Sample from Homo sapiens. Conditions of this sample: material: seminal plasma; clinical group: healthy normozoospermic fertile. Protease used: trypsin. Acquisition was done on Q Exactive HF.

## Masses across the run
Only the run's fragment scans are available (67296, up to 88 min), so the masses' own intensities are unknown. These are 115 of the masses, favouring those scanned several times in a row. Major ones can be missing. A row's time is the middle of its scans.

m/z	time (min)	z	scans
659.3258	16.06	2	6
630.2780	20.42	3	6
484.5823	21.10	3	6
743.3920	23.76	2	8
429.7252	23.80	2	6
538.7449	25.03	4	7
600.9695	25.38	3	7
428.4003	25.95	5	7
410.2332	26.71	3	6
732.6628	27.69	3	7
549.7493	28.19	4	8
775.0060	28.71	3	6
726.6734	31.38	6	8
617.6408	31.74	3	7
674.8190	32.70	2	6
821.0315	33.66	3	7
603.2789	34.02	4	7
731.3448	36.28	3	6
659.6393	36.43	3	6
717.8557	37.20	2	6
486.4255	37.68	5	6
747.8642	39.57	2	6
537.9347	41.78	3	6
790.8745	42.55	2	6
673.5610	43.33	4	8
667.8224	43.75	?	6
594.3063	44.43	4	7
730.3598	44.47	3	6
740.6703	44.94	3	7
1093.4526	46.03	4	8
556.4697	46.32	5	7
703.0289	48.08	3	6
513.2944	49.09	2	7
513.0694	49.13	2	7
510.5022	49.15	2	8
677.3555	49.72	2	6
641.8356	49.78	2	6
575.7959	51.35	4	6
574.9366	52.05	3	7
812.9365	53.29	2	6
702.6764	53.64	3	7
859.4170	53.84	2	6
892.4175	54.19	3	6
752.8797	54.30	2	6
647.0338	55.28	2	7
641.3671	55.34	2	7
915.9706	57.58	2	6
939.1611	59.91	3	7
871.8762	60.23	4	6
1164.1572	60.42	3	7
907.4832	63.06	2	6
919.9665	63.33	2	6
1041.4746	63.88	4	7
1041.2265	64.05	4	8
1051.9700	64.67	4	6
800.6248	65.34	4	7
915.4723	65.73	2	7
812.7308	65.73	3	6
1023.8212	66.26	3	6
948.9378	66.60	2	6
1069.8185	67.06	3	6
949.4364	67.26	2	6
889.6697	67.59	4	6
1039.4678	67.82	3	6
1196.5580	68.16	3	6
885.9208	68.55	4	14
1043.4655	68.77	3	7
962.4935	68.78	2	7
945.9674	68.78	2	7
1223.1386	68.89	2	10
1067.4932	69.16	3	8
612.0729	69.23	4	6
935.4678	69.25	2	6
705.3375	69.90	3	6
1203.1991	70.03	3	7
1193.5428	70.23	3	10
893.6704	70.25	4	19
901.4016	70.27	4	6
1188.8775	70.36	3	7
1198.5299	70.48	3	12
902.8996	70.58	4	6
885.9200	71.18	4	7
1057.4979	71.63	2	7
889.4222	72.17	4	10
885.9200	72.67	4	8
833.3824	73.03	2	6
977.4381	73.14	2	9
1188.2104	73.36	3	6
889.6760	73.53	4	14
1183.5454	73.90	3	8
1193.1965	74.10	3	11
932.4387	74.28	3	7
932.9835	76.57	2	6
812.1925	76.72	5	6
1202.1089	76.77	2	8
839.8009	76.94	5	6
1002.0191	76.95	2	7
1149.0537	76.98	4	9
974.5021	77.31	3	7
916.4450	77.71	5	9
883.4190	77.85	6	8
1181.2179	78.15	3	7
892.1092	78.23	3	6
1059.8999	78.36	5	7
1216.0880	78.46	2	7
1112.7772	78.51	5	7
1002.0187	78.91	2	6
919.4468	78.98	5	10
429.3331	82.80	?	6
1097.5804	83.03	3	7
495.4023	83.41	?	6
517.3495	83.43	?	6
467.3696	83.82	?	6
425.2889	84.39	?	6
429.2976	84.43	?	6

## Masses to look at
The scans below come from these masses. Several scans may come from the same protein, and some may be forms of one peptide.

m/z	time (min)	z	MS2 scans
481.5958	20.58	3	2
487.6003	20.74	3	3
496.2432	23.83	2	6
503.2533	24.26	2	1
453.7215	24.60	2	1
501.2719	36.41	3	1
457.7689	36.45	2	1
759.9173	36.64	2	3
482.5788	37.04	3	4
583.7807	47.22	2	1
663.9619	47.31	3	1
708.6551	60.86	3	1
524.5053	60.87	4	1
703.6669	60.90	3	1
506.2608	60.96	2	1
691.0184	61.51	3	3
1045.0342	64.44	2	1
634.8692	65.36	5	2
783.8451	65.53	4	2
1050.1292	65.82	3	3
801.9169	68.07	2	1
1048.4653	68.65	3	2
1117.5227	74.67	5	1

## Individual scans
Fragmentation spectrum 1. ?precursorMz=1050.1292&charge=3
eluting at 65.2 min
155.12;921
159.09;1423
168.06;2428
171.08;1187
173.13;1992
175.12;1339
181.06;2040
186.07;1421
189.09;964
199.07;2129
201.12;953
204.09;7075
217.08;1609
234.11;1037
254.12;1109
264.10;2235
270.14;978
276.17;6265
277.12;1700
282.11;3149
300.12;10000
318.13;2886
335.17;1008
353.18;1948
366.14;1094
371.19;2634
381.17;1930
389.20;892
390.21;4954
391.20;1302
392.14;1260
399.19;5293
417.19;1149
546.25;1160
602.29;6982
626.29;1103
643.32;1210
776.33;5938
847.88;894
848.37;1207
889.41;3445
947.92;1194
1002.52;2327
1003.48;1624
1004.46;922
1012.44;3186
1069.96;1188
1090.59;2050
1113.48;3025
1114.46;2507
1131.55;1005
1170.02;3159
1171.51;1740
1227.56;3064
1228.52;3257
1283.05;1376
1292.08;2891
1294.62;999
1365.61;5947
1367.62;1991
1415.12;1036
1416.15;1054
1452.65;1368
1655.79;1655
First choice: none found

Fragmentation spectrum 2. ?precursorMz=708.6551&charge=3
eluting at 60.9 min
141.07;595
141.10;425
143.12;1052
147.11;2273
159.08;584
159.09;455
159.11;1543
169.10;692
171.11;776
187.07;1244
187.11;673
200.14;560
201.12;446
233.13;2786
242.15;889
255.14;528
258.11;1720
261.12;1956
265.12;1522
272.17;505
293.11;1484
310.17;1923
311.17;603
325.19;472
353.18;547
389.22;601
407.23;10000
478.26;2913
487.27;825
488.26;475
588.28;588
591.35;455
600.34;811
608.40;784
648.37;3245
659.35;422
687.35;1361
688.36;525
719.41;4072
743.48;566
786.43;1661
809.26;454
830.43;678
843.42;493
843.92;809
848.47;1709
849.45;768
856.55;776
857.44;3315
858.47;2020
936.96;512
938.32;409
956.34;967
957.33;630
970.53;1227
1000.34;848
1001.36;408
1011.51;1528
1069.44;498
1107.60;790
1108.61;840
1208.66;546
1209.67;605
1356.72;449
First choice: ADAVTLDGGFIYEAGLAPYK and an iron(III) ion in place of three protons (+52.911 Da), position not fixed by the fragments
Match probability: 0.90
Assigned peaks: 147.11: y1, 310.17: y2, 407.23: y3, 478.26: y4, 591.35: y5, 648.37: y6, 719.41: y7, 848.47: y8, 1011.51: y9, 187.07: b2, 258.11: b3, 1000.34: b10, 389.22: y3-H2O, 830.43: y8-H2O, 159.08: a2, 141.10: int(AP-CO), 143.12: int(AV-CO), 169.10: int(AP), 171.11: int(AV), 201.12: int(VT), 233.13: int(PY-CO), 242.15: int(AGL), 261.12: int(PY), 265.12: int(YE-CO), 293.11: int(YE)

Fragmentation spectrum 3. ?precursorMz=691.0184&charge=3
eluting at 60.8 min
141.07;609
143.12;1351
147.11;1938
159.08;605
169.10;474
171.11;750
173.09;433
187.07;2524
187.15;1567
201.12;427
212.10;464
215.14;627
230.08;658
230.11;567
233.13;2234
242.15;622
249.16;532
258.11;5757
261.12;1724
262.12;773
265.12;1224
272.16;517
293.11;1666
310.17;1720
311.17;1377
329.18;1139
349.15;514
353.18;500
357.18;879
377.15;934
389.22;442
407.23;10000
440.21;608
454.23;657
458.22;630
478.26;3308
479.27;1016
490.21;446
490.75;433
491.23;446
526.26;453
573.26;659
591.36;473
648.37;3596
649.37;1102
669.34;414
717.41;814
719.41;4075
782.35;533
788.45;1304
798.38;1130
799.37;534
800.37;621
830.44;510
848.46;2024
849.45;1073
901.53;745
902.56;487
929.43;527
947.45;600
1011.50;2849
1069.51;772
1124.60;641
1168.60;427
Compared with scan 2, this peptide measures about 52.91 Da lighter. The peaks in common include that scan's y1, y2, y3, y4, y6, y7, y8 and y9. Shifted by that mass: that scan's b10 to 947.45.
First choice: ADAVTLDGGFIYEAGLAPYK
Match probability: 0.99
Assigned peaks: 147.11: y1, 310.17: y2, 407.23: y3, 478.26: y4, 648.37: y6, 719.41: y7, 848.46: y8, 1011.50: y9, 1124.60: y10, 187.07: b2, 258.11: b3, 357.18: b4, 458.22: b5, 800.37: b9, 947.45: b10, 389.22: y3-H2O, 830.44: y8-H2O, 440.21: b5-H2O, 929.43: b10-H2O, 159.08: a2, 230.11: a3, 329.18: a4, 143.12: int(AV-CO), 169.10: int(AP), 171.11: int(AV), 187.15: int(TL-CO), 201.12: int(VT), 215.14: int(TL), 230.08: int(DGG), 233.13: int(PY-CO), 242.15: int(AGL), 261.12: int(PY), 262.12: int(GGF), 272.16: int(AVT), 377.15: int(DGGF)

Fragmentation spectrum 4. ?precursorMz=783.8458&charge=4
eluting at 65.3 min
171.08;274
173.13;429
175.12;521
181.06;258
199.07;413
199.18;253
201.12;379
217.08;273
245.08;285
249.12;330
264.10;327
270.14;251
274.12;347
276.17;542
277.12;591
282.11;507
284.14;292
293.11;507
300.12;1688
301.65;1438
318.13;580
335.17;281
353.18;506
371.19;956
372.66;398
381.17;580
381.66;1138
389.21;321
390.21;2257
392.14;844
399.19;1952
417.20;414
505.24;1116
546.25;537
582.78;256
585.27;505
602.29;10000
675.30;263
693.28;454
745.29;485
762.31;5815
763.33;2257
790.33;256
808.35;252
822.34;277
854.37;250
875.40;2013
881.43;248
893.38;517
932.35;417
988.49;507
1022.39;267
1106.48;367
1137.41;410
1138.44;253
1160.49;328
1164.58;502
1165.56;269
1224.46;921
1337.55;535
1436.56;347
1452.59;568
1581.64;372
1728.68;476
First choice: ESTVFEDLSDEAERDEYELLC(cam)PDNTR
Match probability: 0.99
Assigned peaks: 175.12: y1, 276.17: y2, 390.21: y3, 505.24: y4, 602.29: y5, 301.65: y5++, 762.31: y6, 381.66: y6++, 875.40: y7, 988.49: y8, 1106.48: y18++, 217.08: b2, 318.13: b3, 417.20: b4, 808.35: b7, 1452.59: b13, 585.27: y5-NH3, 745.29: y6-NH3, 372.66: y6-H2O++, 199.07: b2-H2O, 300.12: b3-H2O, 399.19: b4-H2O, 546.25: b5-H2O, 675.30: b6-H2O, 790.33: b7-H2O, 173.13: int(TV-CO), 201.12: int(TV), 245.08: int(ED), 274.12: int(LC(cam)), 293.11: int(EY), 392.14: int(FED)

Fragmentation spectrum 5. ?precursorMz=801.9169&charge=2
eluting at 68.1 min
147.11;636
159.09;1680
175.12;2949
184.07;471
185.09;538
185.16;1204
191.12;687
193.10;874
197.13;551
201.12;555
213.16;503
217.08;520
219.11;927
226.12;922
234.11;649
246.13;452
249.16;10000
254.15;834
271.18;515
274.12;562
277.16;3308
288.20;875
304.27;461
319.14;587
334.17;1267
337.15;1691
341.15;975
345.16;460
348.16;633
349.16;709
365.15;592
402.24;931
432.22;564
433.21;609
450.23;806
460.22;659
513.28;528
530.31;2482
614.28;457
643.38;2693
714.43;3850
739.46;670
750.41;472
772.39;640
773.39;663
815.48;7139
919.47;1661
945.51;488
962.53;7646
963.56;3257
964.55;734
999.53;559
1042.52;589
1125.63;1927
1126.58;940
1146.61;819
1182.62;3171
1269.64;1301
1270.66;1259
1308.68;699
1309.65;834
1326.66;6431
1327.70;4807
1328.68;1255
First choice: YLGSGYFTAIQNLR
Match probability: 0.99
Assigned peaks: 175.12: y1, 288.20: y2, 402.24: y3, 530.31: y4, 643.38: y5, 714.43: y6, 815.48: y7, 962.53: y8, 1125.63: y9, 1182.62: y10, 1269.64: y11, 1326.66: y12, 277.16: b2, 334.17: b3, 271.18: y2-NH3, 513.28: y4-NH3, 945.51: y8-NH3, 1308.68: y12-H2O, 1309.65: y12-NH3, 460.22: b5-H2O, 249.16: a2

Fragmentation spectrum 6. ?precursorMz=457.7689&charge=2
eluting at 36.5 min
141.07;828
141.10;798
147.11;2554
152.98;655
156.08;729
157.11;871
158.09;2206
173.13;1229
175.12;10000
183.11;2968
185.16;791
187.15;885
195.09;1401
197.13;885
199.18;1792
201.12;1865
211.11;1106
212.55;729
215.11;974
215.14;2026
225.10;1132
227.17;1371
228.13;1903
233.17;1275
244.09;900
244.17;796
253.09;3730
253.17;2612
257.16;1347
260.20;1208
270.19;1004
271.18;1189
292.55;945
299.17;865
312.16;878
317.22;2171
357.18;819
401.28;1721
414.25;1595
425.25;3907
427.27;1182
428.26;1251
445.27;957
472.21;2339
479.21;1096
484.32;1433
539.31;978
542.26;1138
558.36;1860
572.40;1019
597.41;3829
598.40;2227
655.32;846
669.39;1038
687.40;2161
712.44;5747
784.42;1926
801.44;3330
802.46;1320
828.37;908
First choice: LNELQGLK
Match probability: 0.99
Assigned peaks: 147.11: y1, 260.20: y2, 317.22: y3, 445.27: y4, 558.36: y5, 687.40: y6, 801.44: y7, 228.13: b2, 357.18: b3, 428.26: y4-NH3, 669.39: y6-H2O, 784.42: y7-NH3, 211.11: b2-NH3, 299.17: int(LQG)

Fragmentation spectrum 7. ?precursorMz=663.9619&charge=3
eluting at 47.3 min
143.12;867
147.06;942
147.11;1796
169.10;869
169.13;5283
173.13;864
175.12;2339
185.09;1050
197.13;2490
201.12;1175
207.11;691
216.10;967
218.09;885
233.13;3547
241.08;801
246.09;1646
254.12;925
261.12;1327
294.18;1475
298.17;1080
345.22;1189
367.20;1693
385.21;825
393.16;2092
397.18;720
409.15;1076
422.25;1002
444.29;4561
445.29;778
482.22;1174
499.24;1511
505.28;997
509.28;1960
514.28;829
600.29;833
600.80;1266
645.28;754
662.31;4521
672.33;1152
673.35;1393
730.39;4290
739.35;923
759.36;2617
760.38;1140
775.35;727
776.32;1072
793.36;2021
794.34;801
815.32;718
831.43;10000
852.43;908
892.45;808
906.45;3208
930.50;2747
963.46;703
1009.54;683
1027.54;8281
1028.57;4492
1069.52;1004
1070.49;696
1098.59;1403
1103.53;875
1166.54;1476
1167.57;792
First choice: C(pam)AFSSQEPYFSYSGAFK
Match probability: 0.75
Close rivals: something unlisted (0.25)
Assigned peaks: 147.11: y1, 294.18: y2, 422.25: y4, 509.28: y5, 672.33: y6, 759.36: y7, 906.45: y8, 1069.52: y9, 1166.54: y10, 246.09: b2, 393.16: b3, 147.06: a1, 218.09: a2

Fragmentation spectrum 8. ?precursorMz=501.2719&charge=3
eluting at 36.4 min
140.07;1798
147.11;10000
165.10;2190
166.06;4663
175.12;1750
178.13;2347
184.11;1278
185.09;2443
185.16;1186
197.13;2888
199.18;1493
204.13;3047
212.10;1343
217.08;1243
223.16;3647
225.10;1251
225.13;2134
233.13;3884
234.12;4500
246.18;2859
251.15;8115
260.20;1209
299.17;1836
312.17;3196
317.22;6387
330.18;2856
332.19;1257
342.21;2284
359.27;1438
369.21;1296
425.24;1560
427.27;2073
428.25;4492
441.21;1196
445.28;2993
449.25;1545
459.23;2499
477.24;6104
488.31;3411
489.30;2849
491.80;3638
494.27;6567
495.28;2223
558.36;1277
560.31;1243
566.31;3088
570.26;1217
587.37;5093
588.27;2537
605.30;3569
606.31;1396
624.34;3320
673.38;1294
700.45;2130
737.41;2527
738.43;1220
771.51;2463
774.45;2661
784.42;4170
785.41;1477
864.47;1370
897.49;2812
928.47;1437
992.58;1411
Against scan 6, this peptide measures about 587.27 Da heavier. Shared peaks include that scan's y1, y2, y3, y4 and y5.
First choice: KGGSFQLN(-nh3)ELQGLK
Match probability: 0.70
Close rivals: something unlisted (0.30)
Assigned peaks: 147.11: y1, 260.20: y2, 317.22: y3, 445.28: y4, 558.36: y5, 784.42: y7, 897.49: y8, 449.25: y8++, 330.18: b4, 477.24: b5, 605.30: b6, 428.25: y4-NH3, 312.17: b4-H2O, 459.23: b5-H2O, 588.27: b6-NH3, 299.17: int(LQG)

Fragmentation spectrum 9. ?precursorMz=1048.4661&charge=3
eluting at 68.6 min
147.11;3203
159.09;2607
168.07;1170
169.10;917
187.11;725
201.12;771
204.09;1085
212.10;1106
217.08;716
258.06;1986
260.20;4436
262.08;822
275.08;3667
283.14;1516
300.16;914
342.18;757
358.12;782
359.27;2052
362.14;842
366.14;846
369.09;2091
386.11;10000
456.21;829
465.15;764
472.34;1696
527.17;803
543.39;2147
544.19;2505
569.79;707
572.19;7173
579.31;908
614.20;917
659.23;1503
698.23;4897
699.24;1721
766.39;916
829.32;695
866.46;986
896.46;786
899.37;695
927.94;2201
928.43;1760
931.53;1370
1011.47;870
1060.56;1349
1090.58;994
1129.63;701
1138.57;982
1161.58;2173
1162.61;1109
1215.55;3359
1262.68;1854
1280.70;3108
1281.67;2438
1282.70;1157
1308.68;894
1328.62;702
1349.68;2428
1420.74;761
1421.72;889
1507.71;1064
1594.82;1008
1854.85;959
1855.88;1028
First choice: C(cam)NQ(-nh3)WSGLSEGSVTC(cam)SSASTTEDC(cam)IALVLK
Match probability: 0.60
Close rivals: C(cam)N(-nh3)QWSGLSEGSVTC(cam)SSASTTEDC(cam)IALVLK (0.15); something unlisted (0.25)
Assigned peaks for the first candidate: 147.11: y1, 260.20: y2, 359.27: y3, 472.34: y4, 543.39: y5, 931.53: y8, 1060.56: y9, 1262.68: y11, 1349.68: y12, 1420.74: y13, 1594.82: y15, 1855.88: y17, 928.43: y17++, 275.08: b2, 386.11: b3, 572.19: b4, 659.23: b5, 829.32: b7, 258.06: b2-NH3, 369.09: b3-NH3, 698.23: b6-H2O, 358.12: a3, 544.19: a4, 169.10: int(SV-H2O), 187.11: int(SV), 201.12: int(LS), 217.08: int(SE), 262.08: int(TC(cam)), 159.09: immonium W

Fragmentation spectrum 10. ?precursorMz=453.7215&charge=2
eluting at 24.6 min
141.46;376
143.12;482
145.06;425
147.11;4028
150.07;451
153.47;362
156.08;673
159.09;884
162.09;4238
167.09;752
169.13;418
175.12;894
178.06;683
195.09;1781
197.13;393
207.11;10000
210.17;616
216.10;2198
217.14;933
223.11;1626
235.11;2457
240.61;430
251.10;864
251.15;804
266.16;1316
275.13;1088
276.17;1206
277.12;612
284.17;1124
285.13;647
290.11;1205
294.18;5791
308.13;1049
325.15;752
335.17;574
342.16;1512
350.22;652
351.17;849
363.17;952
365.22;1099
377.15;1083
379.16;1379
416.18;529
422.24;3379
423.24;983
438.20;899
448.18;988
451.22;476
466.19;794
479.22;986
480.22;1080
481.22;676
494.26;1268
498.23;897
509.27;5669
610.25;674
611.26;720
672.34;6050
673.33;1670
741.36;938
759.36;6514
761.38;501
First choice: FSYSGAFK
Match probability: 0.99
Assigned peaks: 147.11: y1, 294.18: y2, 365.22: y3, 422.24: y4, 509.27: y5, 672.34: y6, 759.36: y7, 235.11: b2, 741.36: y7-H2O, 207.11: a2, 145.06: int(SG), 216.10: int(SGA), 223.11: int(SY-CO), 251.10: int(SY), 290.11: int(YSG-H2O), 308.13: int(YSG), 379.16: int(YSGA)

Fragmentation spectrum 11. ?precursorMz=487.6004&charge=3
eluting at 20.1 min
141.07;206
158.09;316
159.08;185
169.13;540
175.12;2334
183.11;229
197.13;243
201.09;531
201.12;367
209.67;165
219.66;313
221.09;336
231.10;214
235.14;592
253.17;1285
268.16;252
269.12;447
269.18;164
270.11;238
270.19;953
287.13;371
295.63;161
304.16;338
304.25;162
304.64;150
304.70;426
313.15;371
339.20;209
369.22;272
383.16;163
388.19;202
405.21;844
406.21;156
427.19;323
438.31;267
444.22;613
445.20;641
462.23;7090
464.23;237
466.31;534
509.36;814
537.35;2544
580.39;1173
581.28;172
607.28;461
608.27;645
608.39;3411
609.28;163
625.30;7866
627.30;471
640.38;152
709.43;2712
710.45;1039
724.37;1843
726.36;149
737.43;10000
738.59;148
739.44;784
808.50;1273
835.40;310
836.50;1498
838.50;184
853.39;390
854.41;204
First choice: LRPVAAEVYGTER
Match probability: 0.99
Assigned peaks: 175.12: y1, 304.16: y2, 405.21: y3, 462.23: y4, 625.30: y5, 313.15: y5++, 724.37: y6, 853.39: y7, 270.19: b2, 466.31: b4, 537.35: b5, 269.18: b5++, 608.39: b6, 304.70: b6++, 737.43: b7, 369.22: b7++, 836.50: b8, 158.09: y1-NH3, 287.13: y2-NH3, 388.19: y3-NH3, 444.22: y4-H2O, 445.20: y4-NH3, 607.28: y5-H2O, 608.27: y5-NH3, 835.40: y7-H2O, 253.17: b2-NH3, 438.31: a4, 509.36: a5, 580.39: a6, 709.43: a7, 808.50: a8, 141.07: int(GT-H2O), 159.08: int(GT), 169.13: int(PV-CO), 197.13: int(PV), 201.09: int(AE), 221.09: int(YG), 231.10: int(TE), 268.16: int(PVA), 339.20: int(PVAA)

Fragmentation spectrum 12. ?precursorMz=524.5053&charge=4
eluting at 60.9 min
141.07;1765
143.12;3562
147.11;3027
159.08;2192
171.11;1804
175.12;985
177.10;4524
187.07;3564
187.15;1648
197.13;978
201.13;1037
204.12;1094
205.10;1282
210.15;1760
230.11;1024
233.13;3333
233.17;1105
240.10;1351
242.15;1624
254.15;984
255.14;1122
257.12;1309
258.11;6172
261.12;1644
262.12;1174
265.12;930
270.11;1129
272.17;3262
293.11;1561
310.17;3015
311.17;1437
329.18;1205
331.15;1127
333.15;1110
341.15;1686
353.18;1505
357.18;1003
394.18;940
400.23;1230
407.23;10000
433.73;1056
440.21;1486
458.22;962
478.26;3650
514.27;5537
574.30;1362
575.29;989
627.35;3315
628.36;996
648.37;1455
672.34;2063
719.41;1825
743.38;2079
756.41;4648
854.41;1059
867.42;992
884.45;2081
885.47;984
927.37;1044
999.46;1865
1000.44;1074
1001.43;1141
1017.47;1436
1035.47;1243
Relative to scan 3, the neutral mass is about 23.96 Da heavier. Recurring here: scan 3's b4, b5, y1, y2, y3, y4, y6 and y7. Shifted by that mass: that scan's y9 to 1035.47.
First choice: ADAVTLDGGFIYEAGLAPYK with an aluminium ion in place of three protons (+23.958 Da); the site is not settled
Match probability: 0.90
Assigned peaks: 147.11: y1, 310.17: y2, 407.23: y3, 204.12: y3++, 478.26: y4, 648.37: y6, 719.41: y7, 1035.47: y9, 187.07: b2, 258.11: b3, 357.18: b4, 458.22: b5, 854.41: y8-H2O, 1017.47: y9-H2O, 240.10: b3-H2O, 440.21: b5-H2O, 159.08: a2, 230.11: a3, 329.18: a4, 242.15: int(AGL)

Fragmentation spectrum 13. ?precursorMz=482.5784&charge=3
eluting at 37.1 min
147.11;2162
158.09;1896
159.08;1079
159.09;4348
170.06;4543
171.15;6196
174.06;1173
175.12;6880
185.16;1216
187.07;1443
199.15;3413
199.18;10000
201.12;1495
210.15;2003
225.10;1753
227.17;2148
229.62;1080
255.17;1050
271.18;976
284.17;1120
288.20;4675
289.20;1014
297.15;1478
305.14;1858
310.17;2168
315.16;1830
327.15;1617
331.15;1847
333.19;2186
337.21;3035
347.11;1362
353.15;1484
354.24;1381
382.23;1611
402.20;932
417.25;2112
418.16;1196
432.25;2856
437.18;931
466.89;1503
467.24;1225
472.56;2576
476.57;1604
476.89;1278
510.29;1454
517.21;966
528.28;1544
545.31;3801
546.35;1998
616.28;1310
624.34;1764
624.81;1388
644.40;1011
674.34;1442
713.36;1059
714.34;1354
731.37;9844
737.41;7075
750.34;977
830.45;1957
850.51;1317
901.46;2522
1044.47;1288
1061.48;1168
First choice: VVWC(cam)AVGEQELR
Match probability: 0.99
Assigned peaks: 175.12: y1, 288.20: y2, 417.25: y3, 545.31: y4, 674.34: y5, 731.37: y6, 830.45: y7, 901.46: y8, 1061.48: y9, 199.15: b2, 616.28: b5, 158.09: y1-NH3, 271.18: y2-NH3, 528.28: y4-NH3, 713.36: y6-H2O, 714.34: y6-NH3, 1044.47: y9-NH3, 171.15: a2, 476.57: p-H2O+++, 476.89: p-NH3+++, 159.08: int(GE-CO), 187.07: int(GE), 331.15: int(C(cam)AV), 347.11: int(WC(cam)), 418.16: int(WC(cam)A), 159.09: immonium W

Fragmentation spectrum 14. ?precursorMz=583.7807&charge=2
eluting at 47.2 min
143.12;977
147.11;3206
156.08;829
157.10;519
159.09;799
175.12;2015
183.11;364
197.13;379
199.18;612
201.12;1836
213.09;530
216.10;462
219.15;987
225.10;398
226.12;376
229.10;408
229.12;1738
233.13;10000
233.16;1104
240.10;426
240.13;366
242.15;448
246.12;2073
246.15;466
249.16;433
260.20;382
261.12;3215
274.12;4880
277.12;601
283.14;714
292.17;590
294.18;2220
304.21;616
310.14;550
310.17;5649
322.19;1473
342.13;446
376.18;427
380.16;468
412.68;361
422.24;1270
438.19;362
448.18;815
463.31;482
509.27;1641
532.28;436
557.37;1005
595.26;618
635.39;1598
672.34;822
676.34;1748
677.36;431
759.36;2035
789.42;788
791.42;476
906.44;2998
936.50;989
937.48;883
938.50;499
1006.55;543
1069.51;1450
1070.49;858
Against scan 10, the neutral mass is about 260.12 Da heavier. The peaks in common include that scan's y1, y2, y4, y5, y6 and y7.
First choice: PYFSYSGAFK
Match probability: 0.99
Assigned peaks: 147.11: y1, 294.18: y2, 422.24: y4, 509.27: y5, 672.34: y6, 759.36: y7, 906.44: y8, 1069.51: y9, 261.12: b2, 233.13: a2, 216.10: int(SGA)

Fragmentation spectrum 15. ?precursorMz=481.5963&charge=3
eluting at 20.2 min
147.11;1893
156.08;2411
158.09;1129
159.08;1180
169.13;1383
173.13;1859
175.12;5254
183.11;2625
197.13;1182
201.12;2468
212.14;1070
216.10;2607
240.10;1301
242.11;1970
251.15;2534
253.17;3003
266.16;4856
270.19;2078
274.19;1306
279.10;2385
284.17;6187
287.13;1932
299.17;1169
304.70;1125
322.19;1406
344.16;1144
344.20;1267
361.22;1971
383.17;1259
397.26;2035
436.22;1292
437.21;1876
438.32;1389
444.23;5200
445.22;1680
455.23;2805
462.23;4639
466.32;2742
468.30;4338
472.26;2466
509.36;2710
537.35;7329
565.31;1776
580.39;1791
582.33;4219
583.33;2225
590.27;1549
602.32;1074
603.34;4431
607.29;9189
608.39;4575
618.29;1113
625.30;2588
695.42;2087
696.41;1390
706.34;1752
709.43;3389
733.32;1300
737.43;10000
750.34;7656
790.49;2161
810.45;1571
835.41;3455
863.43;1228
First choice: unidentified

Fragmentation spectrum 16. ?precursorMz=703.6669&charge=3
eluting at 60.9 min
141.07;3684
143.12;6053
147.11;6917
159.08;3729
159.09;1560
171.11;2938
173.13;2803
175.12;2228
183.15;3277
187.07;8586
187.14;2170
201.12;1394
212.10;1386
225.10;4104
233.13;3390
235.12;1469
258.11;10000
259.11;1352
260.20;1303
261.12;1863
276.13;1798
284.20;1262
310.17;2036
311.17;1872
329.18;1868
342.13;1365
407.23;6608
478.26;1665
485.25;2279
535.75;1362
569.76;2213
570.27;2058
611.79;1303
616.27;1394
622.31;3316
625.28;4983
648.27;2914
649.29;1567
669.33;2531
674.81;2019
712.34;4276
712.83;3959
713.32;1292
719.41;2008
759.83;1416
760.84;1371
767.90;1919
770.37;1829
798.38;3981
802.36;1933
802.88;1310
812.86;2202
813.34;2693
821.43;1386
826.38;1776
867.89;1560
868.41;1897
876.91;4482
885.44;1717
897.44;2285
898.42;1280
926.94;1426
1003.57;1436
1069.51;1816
Against scan 3, this peptide measures about 37.95 Da heavier. Shared peaks include that scan's b2, b3, y1, y2, y3, y4 and y7.
First choice: ADAVTLDGGFIYEAGLAPYK + a calcium ion in place of two protons (+37.947 Da) (site open)
Match probability: 0.90
Assigned peaks: 147.11: y1, 310.17: y2, 407.23: y3, 478.26: y4, 719.41: y7, 712.34: y13++, 826.38: y15++, 876.91: y16++, 187.07: b2, 258.11: b3, 674.81: y12-H2O++, 760.84: y14-H2O++, 868.41: y16-NH3++, 159.08: a2

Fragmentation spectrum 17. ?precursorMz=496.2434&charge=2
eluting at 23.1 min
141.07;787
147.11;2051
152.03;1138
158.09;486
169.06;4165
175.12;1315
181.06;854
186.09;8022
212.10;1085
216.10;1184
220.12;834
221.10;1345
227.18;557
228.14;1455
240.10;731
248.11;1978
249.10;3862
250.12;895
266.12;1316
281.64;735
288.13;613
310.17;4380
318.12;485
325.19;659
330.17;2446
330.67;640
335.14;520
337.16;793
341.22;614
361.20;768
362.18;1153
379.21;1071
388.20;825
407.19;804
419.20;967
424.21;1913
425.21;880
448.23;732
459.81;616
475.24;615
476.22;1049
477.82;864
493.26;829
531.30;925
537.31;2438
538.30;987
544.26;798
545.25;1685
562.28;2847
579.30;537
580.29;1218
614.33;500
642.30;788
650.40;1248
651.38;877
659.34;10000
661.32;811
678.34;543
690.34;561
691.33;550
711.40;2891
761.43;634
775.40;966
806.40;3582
First choice: GQFPNLC(cam)R
Match probability: 0.99
Assigned peaks: 175.12: y1, 335.14: y2, 448.23: y3, 562.28: y4, 281.64: y4++, 659.34: y5, 330.17: y5++, 806.40: y6, 186.09: b2, 544.26: b5, 318.12: y2-NH3, 545.25: y4-NH3, 642.30: y5-NH3, 169.06: b2-NH3, 158.09: a2, 212.10: int(PN), 228.14: int(NL), 325.19: int(PNL)

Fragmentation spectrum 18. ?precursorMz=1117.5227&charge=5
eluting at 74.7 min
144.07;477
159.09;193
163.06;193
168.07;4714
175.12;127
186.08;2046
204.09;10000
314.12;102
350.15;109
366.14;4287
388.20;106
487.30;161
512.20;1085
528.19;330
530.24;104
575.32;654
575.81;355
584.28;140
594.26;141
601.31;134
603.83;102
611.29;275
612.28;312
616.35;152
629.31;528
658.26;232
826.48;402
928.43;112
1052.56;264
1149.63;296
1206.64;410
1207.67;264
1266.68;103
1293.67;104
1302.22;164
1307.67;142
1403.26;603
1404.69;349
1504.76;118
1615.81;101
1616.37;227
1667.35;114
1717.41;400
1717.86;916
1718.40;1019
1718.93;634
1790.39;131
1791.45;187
First choice: none found

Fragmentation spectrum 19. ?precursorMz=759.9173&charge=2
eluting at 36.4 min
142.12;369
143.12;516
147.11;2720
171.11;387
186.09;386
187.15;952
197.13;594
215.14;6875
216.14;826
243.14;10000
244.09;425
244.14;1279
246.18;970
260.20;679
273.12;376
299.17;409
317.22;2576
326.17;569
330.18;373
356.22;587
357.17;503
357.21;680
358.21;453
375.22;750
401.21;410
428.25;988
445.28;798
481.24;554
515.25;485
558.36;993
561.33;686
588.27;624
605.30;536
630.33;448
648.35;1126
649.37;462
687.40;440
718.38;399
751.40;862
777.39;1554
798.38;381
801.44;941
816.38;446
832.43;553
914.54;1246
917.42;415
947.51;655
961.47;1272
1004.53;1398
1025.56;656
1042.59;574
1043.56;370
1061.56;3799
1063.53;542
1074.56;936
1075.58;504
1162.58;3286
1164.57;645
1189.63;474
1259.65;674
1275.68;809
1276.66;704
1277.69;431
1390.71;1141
Compared with scan 6, the neutral mass is about 604.30 Da heavier. Recurring here: scan 6's y1, y2, y3, y4, y5, y6 and y7. Shifted by that mass: scan 6's b2 to 832.43 (b8 here), b3 to 961.47 (b9 here).
First choice: KGGSFQLNELQGLK
Match probability: 0.99
Assigned peaks: 147.11: y1, 260.20: y2, 317.22: y3, 445.28: y4, 558.36: y5, 687.40: y6, 801.44: y7, 914.54: y8, 1042.59: y9, 1390.71: y13, 330.18: b4, 605.30: b6, 718.38: b7, 832.43: b8, 961.47: b9, 481.24: b9++, 1074.56: b10, 1259.65: b12, 630.33: b12++, 428.25: y4-NH3, 1025.56: y9-NH3, 588.27: b6-NH3, 751.40: p-NH3++, 299.17: int(LQG)
Further peaks fit a co-eluting peptide: LEITGGGIESSVEVK (2+, m/z 759.41): 243.14: b2, 246.18: y2, 356.22: b3, 375.22: y3, 648.35: y6, 777.39: y7, 1004.53: y10, 1275.68: y13

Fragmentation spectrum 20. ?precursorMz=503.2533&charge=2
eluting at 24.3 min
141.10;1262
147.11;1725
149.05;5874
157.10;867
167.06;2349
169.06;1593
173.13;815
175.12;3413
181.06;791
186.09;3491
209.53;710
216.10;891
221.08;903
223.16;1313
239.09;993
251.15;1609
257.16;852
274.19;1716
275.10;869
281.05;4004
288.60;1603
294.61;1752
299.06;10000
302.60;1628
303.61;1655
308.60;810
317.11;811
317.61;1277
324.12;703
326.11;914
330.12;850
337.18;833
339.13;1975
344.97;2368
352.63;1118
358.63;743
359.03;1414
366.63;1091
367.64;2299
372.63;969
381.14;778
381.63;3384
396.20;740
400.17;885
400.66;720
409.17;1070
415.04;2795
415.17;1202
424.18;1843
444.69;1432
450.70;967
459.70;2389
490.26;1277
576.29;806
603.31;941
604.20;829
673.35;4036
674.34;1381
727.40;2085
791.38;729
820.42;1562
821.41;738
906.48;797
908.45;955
First choice: GQFPNLC(pam)R
Match probability: 0.35
Close rivals: something unlisted (0.65)
Assigned peaks: 175.12: y1, 576.29: y4, 673.35: y5, 337.18: y5++, 820.42: y6, 186.09: b2, 169.06: b2-NH3

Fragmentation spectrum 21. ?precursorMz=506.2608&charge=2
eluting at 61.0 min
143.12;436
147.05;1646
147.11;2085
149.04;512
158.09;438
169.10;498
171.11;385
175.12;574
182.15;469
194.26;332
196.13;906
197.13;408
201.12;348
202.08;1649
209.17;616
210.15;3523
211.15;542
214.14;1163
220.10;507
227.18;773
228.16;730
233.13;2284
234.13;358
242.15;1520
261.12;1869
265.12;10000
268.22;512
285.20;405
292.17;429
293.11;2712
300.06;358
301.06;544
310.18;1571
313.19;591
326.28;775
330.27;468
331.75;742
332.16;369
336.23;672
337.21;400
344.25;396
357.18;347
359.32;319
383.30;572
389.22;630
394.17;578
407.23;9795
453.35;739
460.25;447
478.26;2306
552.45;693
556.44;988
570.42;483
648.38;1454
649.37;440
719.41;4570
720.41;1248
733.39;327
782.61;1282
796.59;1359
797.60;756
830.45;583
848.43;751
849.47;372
Compared with scan 3, the neutral mass is about 1059.53 Da lighter. The peaks in common include scan 3's y1, y2, y3, y4, y6 and y7.
First choice: YEAGLAPYK
Match probability: 0.99
Assigned peaks: 147.11: y1, 310.18: y2, 407.23: y3, 478.26: y4, 648.38: y6, 719.41: y7, 848.43: y8, 293.11: b2, 292.17: y2-H2O, 460.25: y4-H2O, 830.45: y8-H2O, 265.12: a2, 143.12: int(GL-CO), 169.10: int(AP), 171.11: int(GL), 233.13: int(PY-CO), 242.15: int(AGL), 261.12: int(PY), 313.19: int(AGLA), 332.16: int(APY)

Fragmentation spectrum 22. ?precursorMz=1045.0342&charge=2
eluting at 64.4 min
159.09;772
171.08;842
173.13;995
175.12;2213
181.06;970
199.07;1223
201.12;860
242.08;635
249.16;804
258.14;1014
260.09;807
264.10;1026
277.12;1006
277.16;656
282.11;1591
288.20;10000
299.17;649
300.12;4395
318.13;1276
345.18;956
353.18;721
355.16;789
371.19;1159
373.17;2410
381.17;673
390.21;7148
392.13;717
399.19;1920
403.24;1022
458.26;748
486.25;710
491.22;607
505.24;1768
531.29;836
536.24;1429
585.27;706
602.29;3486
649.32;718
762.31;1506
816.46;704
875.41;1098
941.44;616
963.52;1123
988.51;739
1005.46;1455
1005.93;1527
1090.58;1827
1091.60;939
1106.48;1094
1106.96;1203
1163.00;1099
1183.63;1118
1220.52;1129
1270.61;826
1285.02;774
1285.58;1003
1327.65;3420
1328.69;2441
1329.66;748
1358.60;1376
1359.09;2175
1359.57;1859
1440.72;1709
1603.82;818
First choice: IDSGLYLGSGYFTAIQN(deam)LR
Match probability: 0.99
Assigned peaks: 175.12: y1, 288.20: y2, 403.24: y3, 531.29: y4, 816.46: y7, 963.52: y8, 1183.63: y10, 1327.65: y12, 1440.72: y13, 1603.82: y14, 373.17: b4, 486.25: b5, 649.32: b6, 355.16: b4-H2O, 201.12: a2, 345.18: a4, 242.08: int(DSG-H2O), 258.14: int(SGL), 260.09: int(DSG)

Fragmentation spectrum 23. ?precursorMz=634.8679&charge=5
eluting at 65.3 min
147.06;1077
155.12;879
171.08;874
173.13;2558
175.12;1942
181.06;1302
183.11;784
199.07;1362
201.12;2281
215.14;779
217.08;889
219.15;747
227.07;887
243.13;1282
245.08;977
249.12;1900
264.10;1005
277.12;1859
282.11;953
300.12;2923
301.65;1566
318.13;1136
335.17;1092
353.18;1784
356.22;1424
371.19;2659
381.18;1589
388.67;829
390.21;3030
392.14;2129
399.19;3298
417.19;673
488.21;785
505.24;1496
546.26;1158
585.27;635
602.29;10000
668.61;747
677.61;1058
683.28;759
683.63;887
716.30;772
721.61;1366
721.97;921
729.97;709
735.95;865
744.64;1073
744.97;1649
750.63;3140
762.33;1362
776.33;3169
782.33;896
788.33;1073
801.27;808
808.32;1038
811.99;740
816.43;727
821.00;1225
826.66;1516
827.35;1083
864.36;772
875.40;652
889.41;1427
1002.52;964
Compared with scan 4, this peptide measures about 37.95 Da heavier. Recurring here: that scan's b3, b4, y1, y3, y4, y5, y5++ and y7.
First choice: ESTVFEDLSDEAERDEYELLC(cam)PDNTR with a calcium ion in place of two protons (+37.947 Da); the site is not settled
Match probability: 0.90
Assigned peaks: 175.12: y1, 390.21: y3, 505.24: y4, 602.29: y5, 301.65: y5++, 762.33: y6, 875.40: y7, 721.61: y17+++, 750.63: y18+++, 788.33: y19+++, 826.66: y20+++, 217.08: b2, 318.13: b3, 417.19: b4, 808.32: b7, 488.21: y4-NH3, 585.27: y5-NH3, 199.07: b2-H2O, 300.12: b3-H2O, 399.19: b4-H2O, 546.26: b5-H2O, 173.13: int(TV-CO), 201.12: int(TV), 227.07: int(ED-H2O), 243.13: int(EL), 245.08: int(ED), 249.12: int(FE-CO), 277.12: int(FE), 356.22: int(ELL), 392.14: int(FED)

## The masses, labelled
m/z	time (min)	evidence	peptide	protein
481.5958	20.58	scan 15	no label	-
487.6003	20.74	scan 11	LRPVAAEVYGTER	LTF
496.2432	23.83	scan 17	GQFPNLC(cam)R	LTF
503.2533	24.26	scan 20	GQFPNLC(pam)R (only a guess)	LTF, if the peptide is right
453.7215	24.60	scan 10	FSYSGAFK	LTF
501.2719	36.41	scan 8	KGGSFQLN(-nh3)ELQGLK (uncertain)	LTF, if the peptide is right
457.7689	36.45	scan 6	LNELQGLK	LTF
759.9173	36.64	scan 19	KGGSFQLNELQGLK	LTF
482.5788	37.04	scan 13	VVWC(cam)AVGEQELR	LTF
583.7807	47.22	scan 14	PYFSYSGAFK	LTF
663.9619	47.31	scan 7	C(pam)AFSSQEPYFSYSGAFK (uncertain)	LTF, if the peptide is right
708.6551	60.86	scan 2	ADAVTLDGGFIYEAGLAPYK and an iron(III) ion in place of three protons (+52.911 Da), position not fixed by the fragments	LTF
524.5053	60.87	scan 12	ADAVTLDGGFIYEAGLAPYK and an aluminium ion in place of three protons (+23.958 Da), position not fixed by the fragments	LTF
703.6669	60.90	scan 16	ADAVTLDGGFIYEAGLAPYK with a calcium ion in place of two protons (+37.947 Da) (unlocalised)	LTF
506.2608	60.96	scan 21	YEAGLAPYK	LTF
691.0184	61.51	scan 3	ADAVTLDGGFIYEAGLAPYK	LTF
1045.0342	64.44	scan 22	IDSGLYLGSGYFTAIQN(deam)LR	LTF
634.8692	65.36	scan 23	ESTVFEDLSDEAERDEYELLC(cam)PDNTR with a calcium ion in place of two protons (+37.947 Da); the site is not settled	LTF
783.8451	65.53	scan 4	ESTVFEDLSDEAERDEYELLC(cam)PDNTR	LTF
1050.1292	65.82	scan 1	no label	-
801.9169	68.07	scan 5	YLGSGYFTAIQNLR	LTF
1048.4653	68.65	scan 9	C(cam)NQ(-nh3)WSGLSEGSVTC(cam)SSASTTEDC(cam)IALVLK (uncertain)	LTF, if the peptide is right
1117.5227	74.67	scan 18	no label	-

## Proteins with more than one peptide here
- Scans 2, 3, 4, 5, 6, 10, 11, 12, 13, 14, 16, 17, 19, 21, 22 and 23: 12 peptides of Lactotransferrin (LTF, P02788). These scans cover residues 73-105, 119-132, 183-190, 207-216, 230-255, 333-351 and 364-375 of its 710 residues. Scans 7, 8, 9 and 20 may belong here too.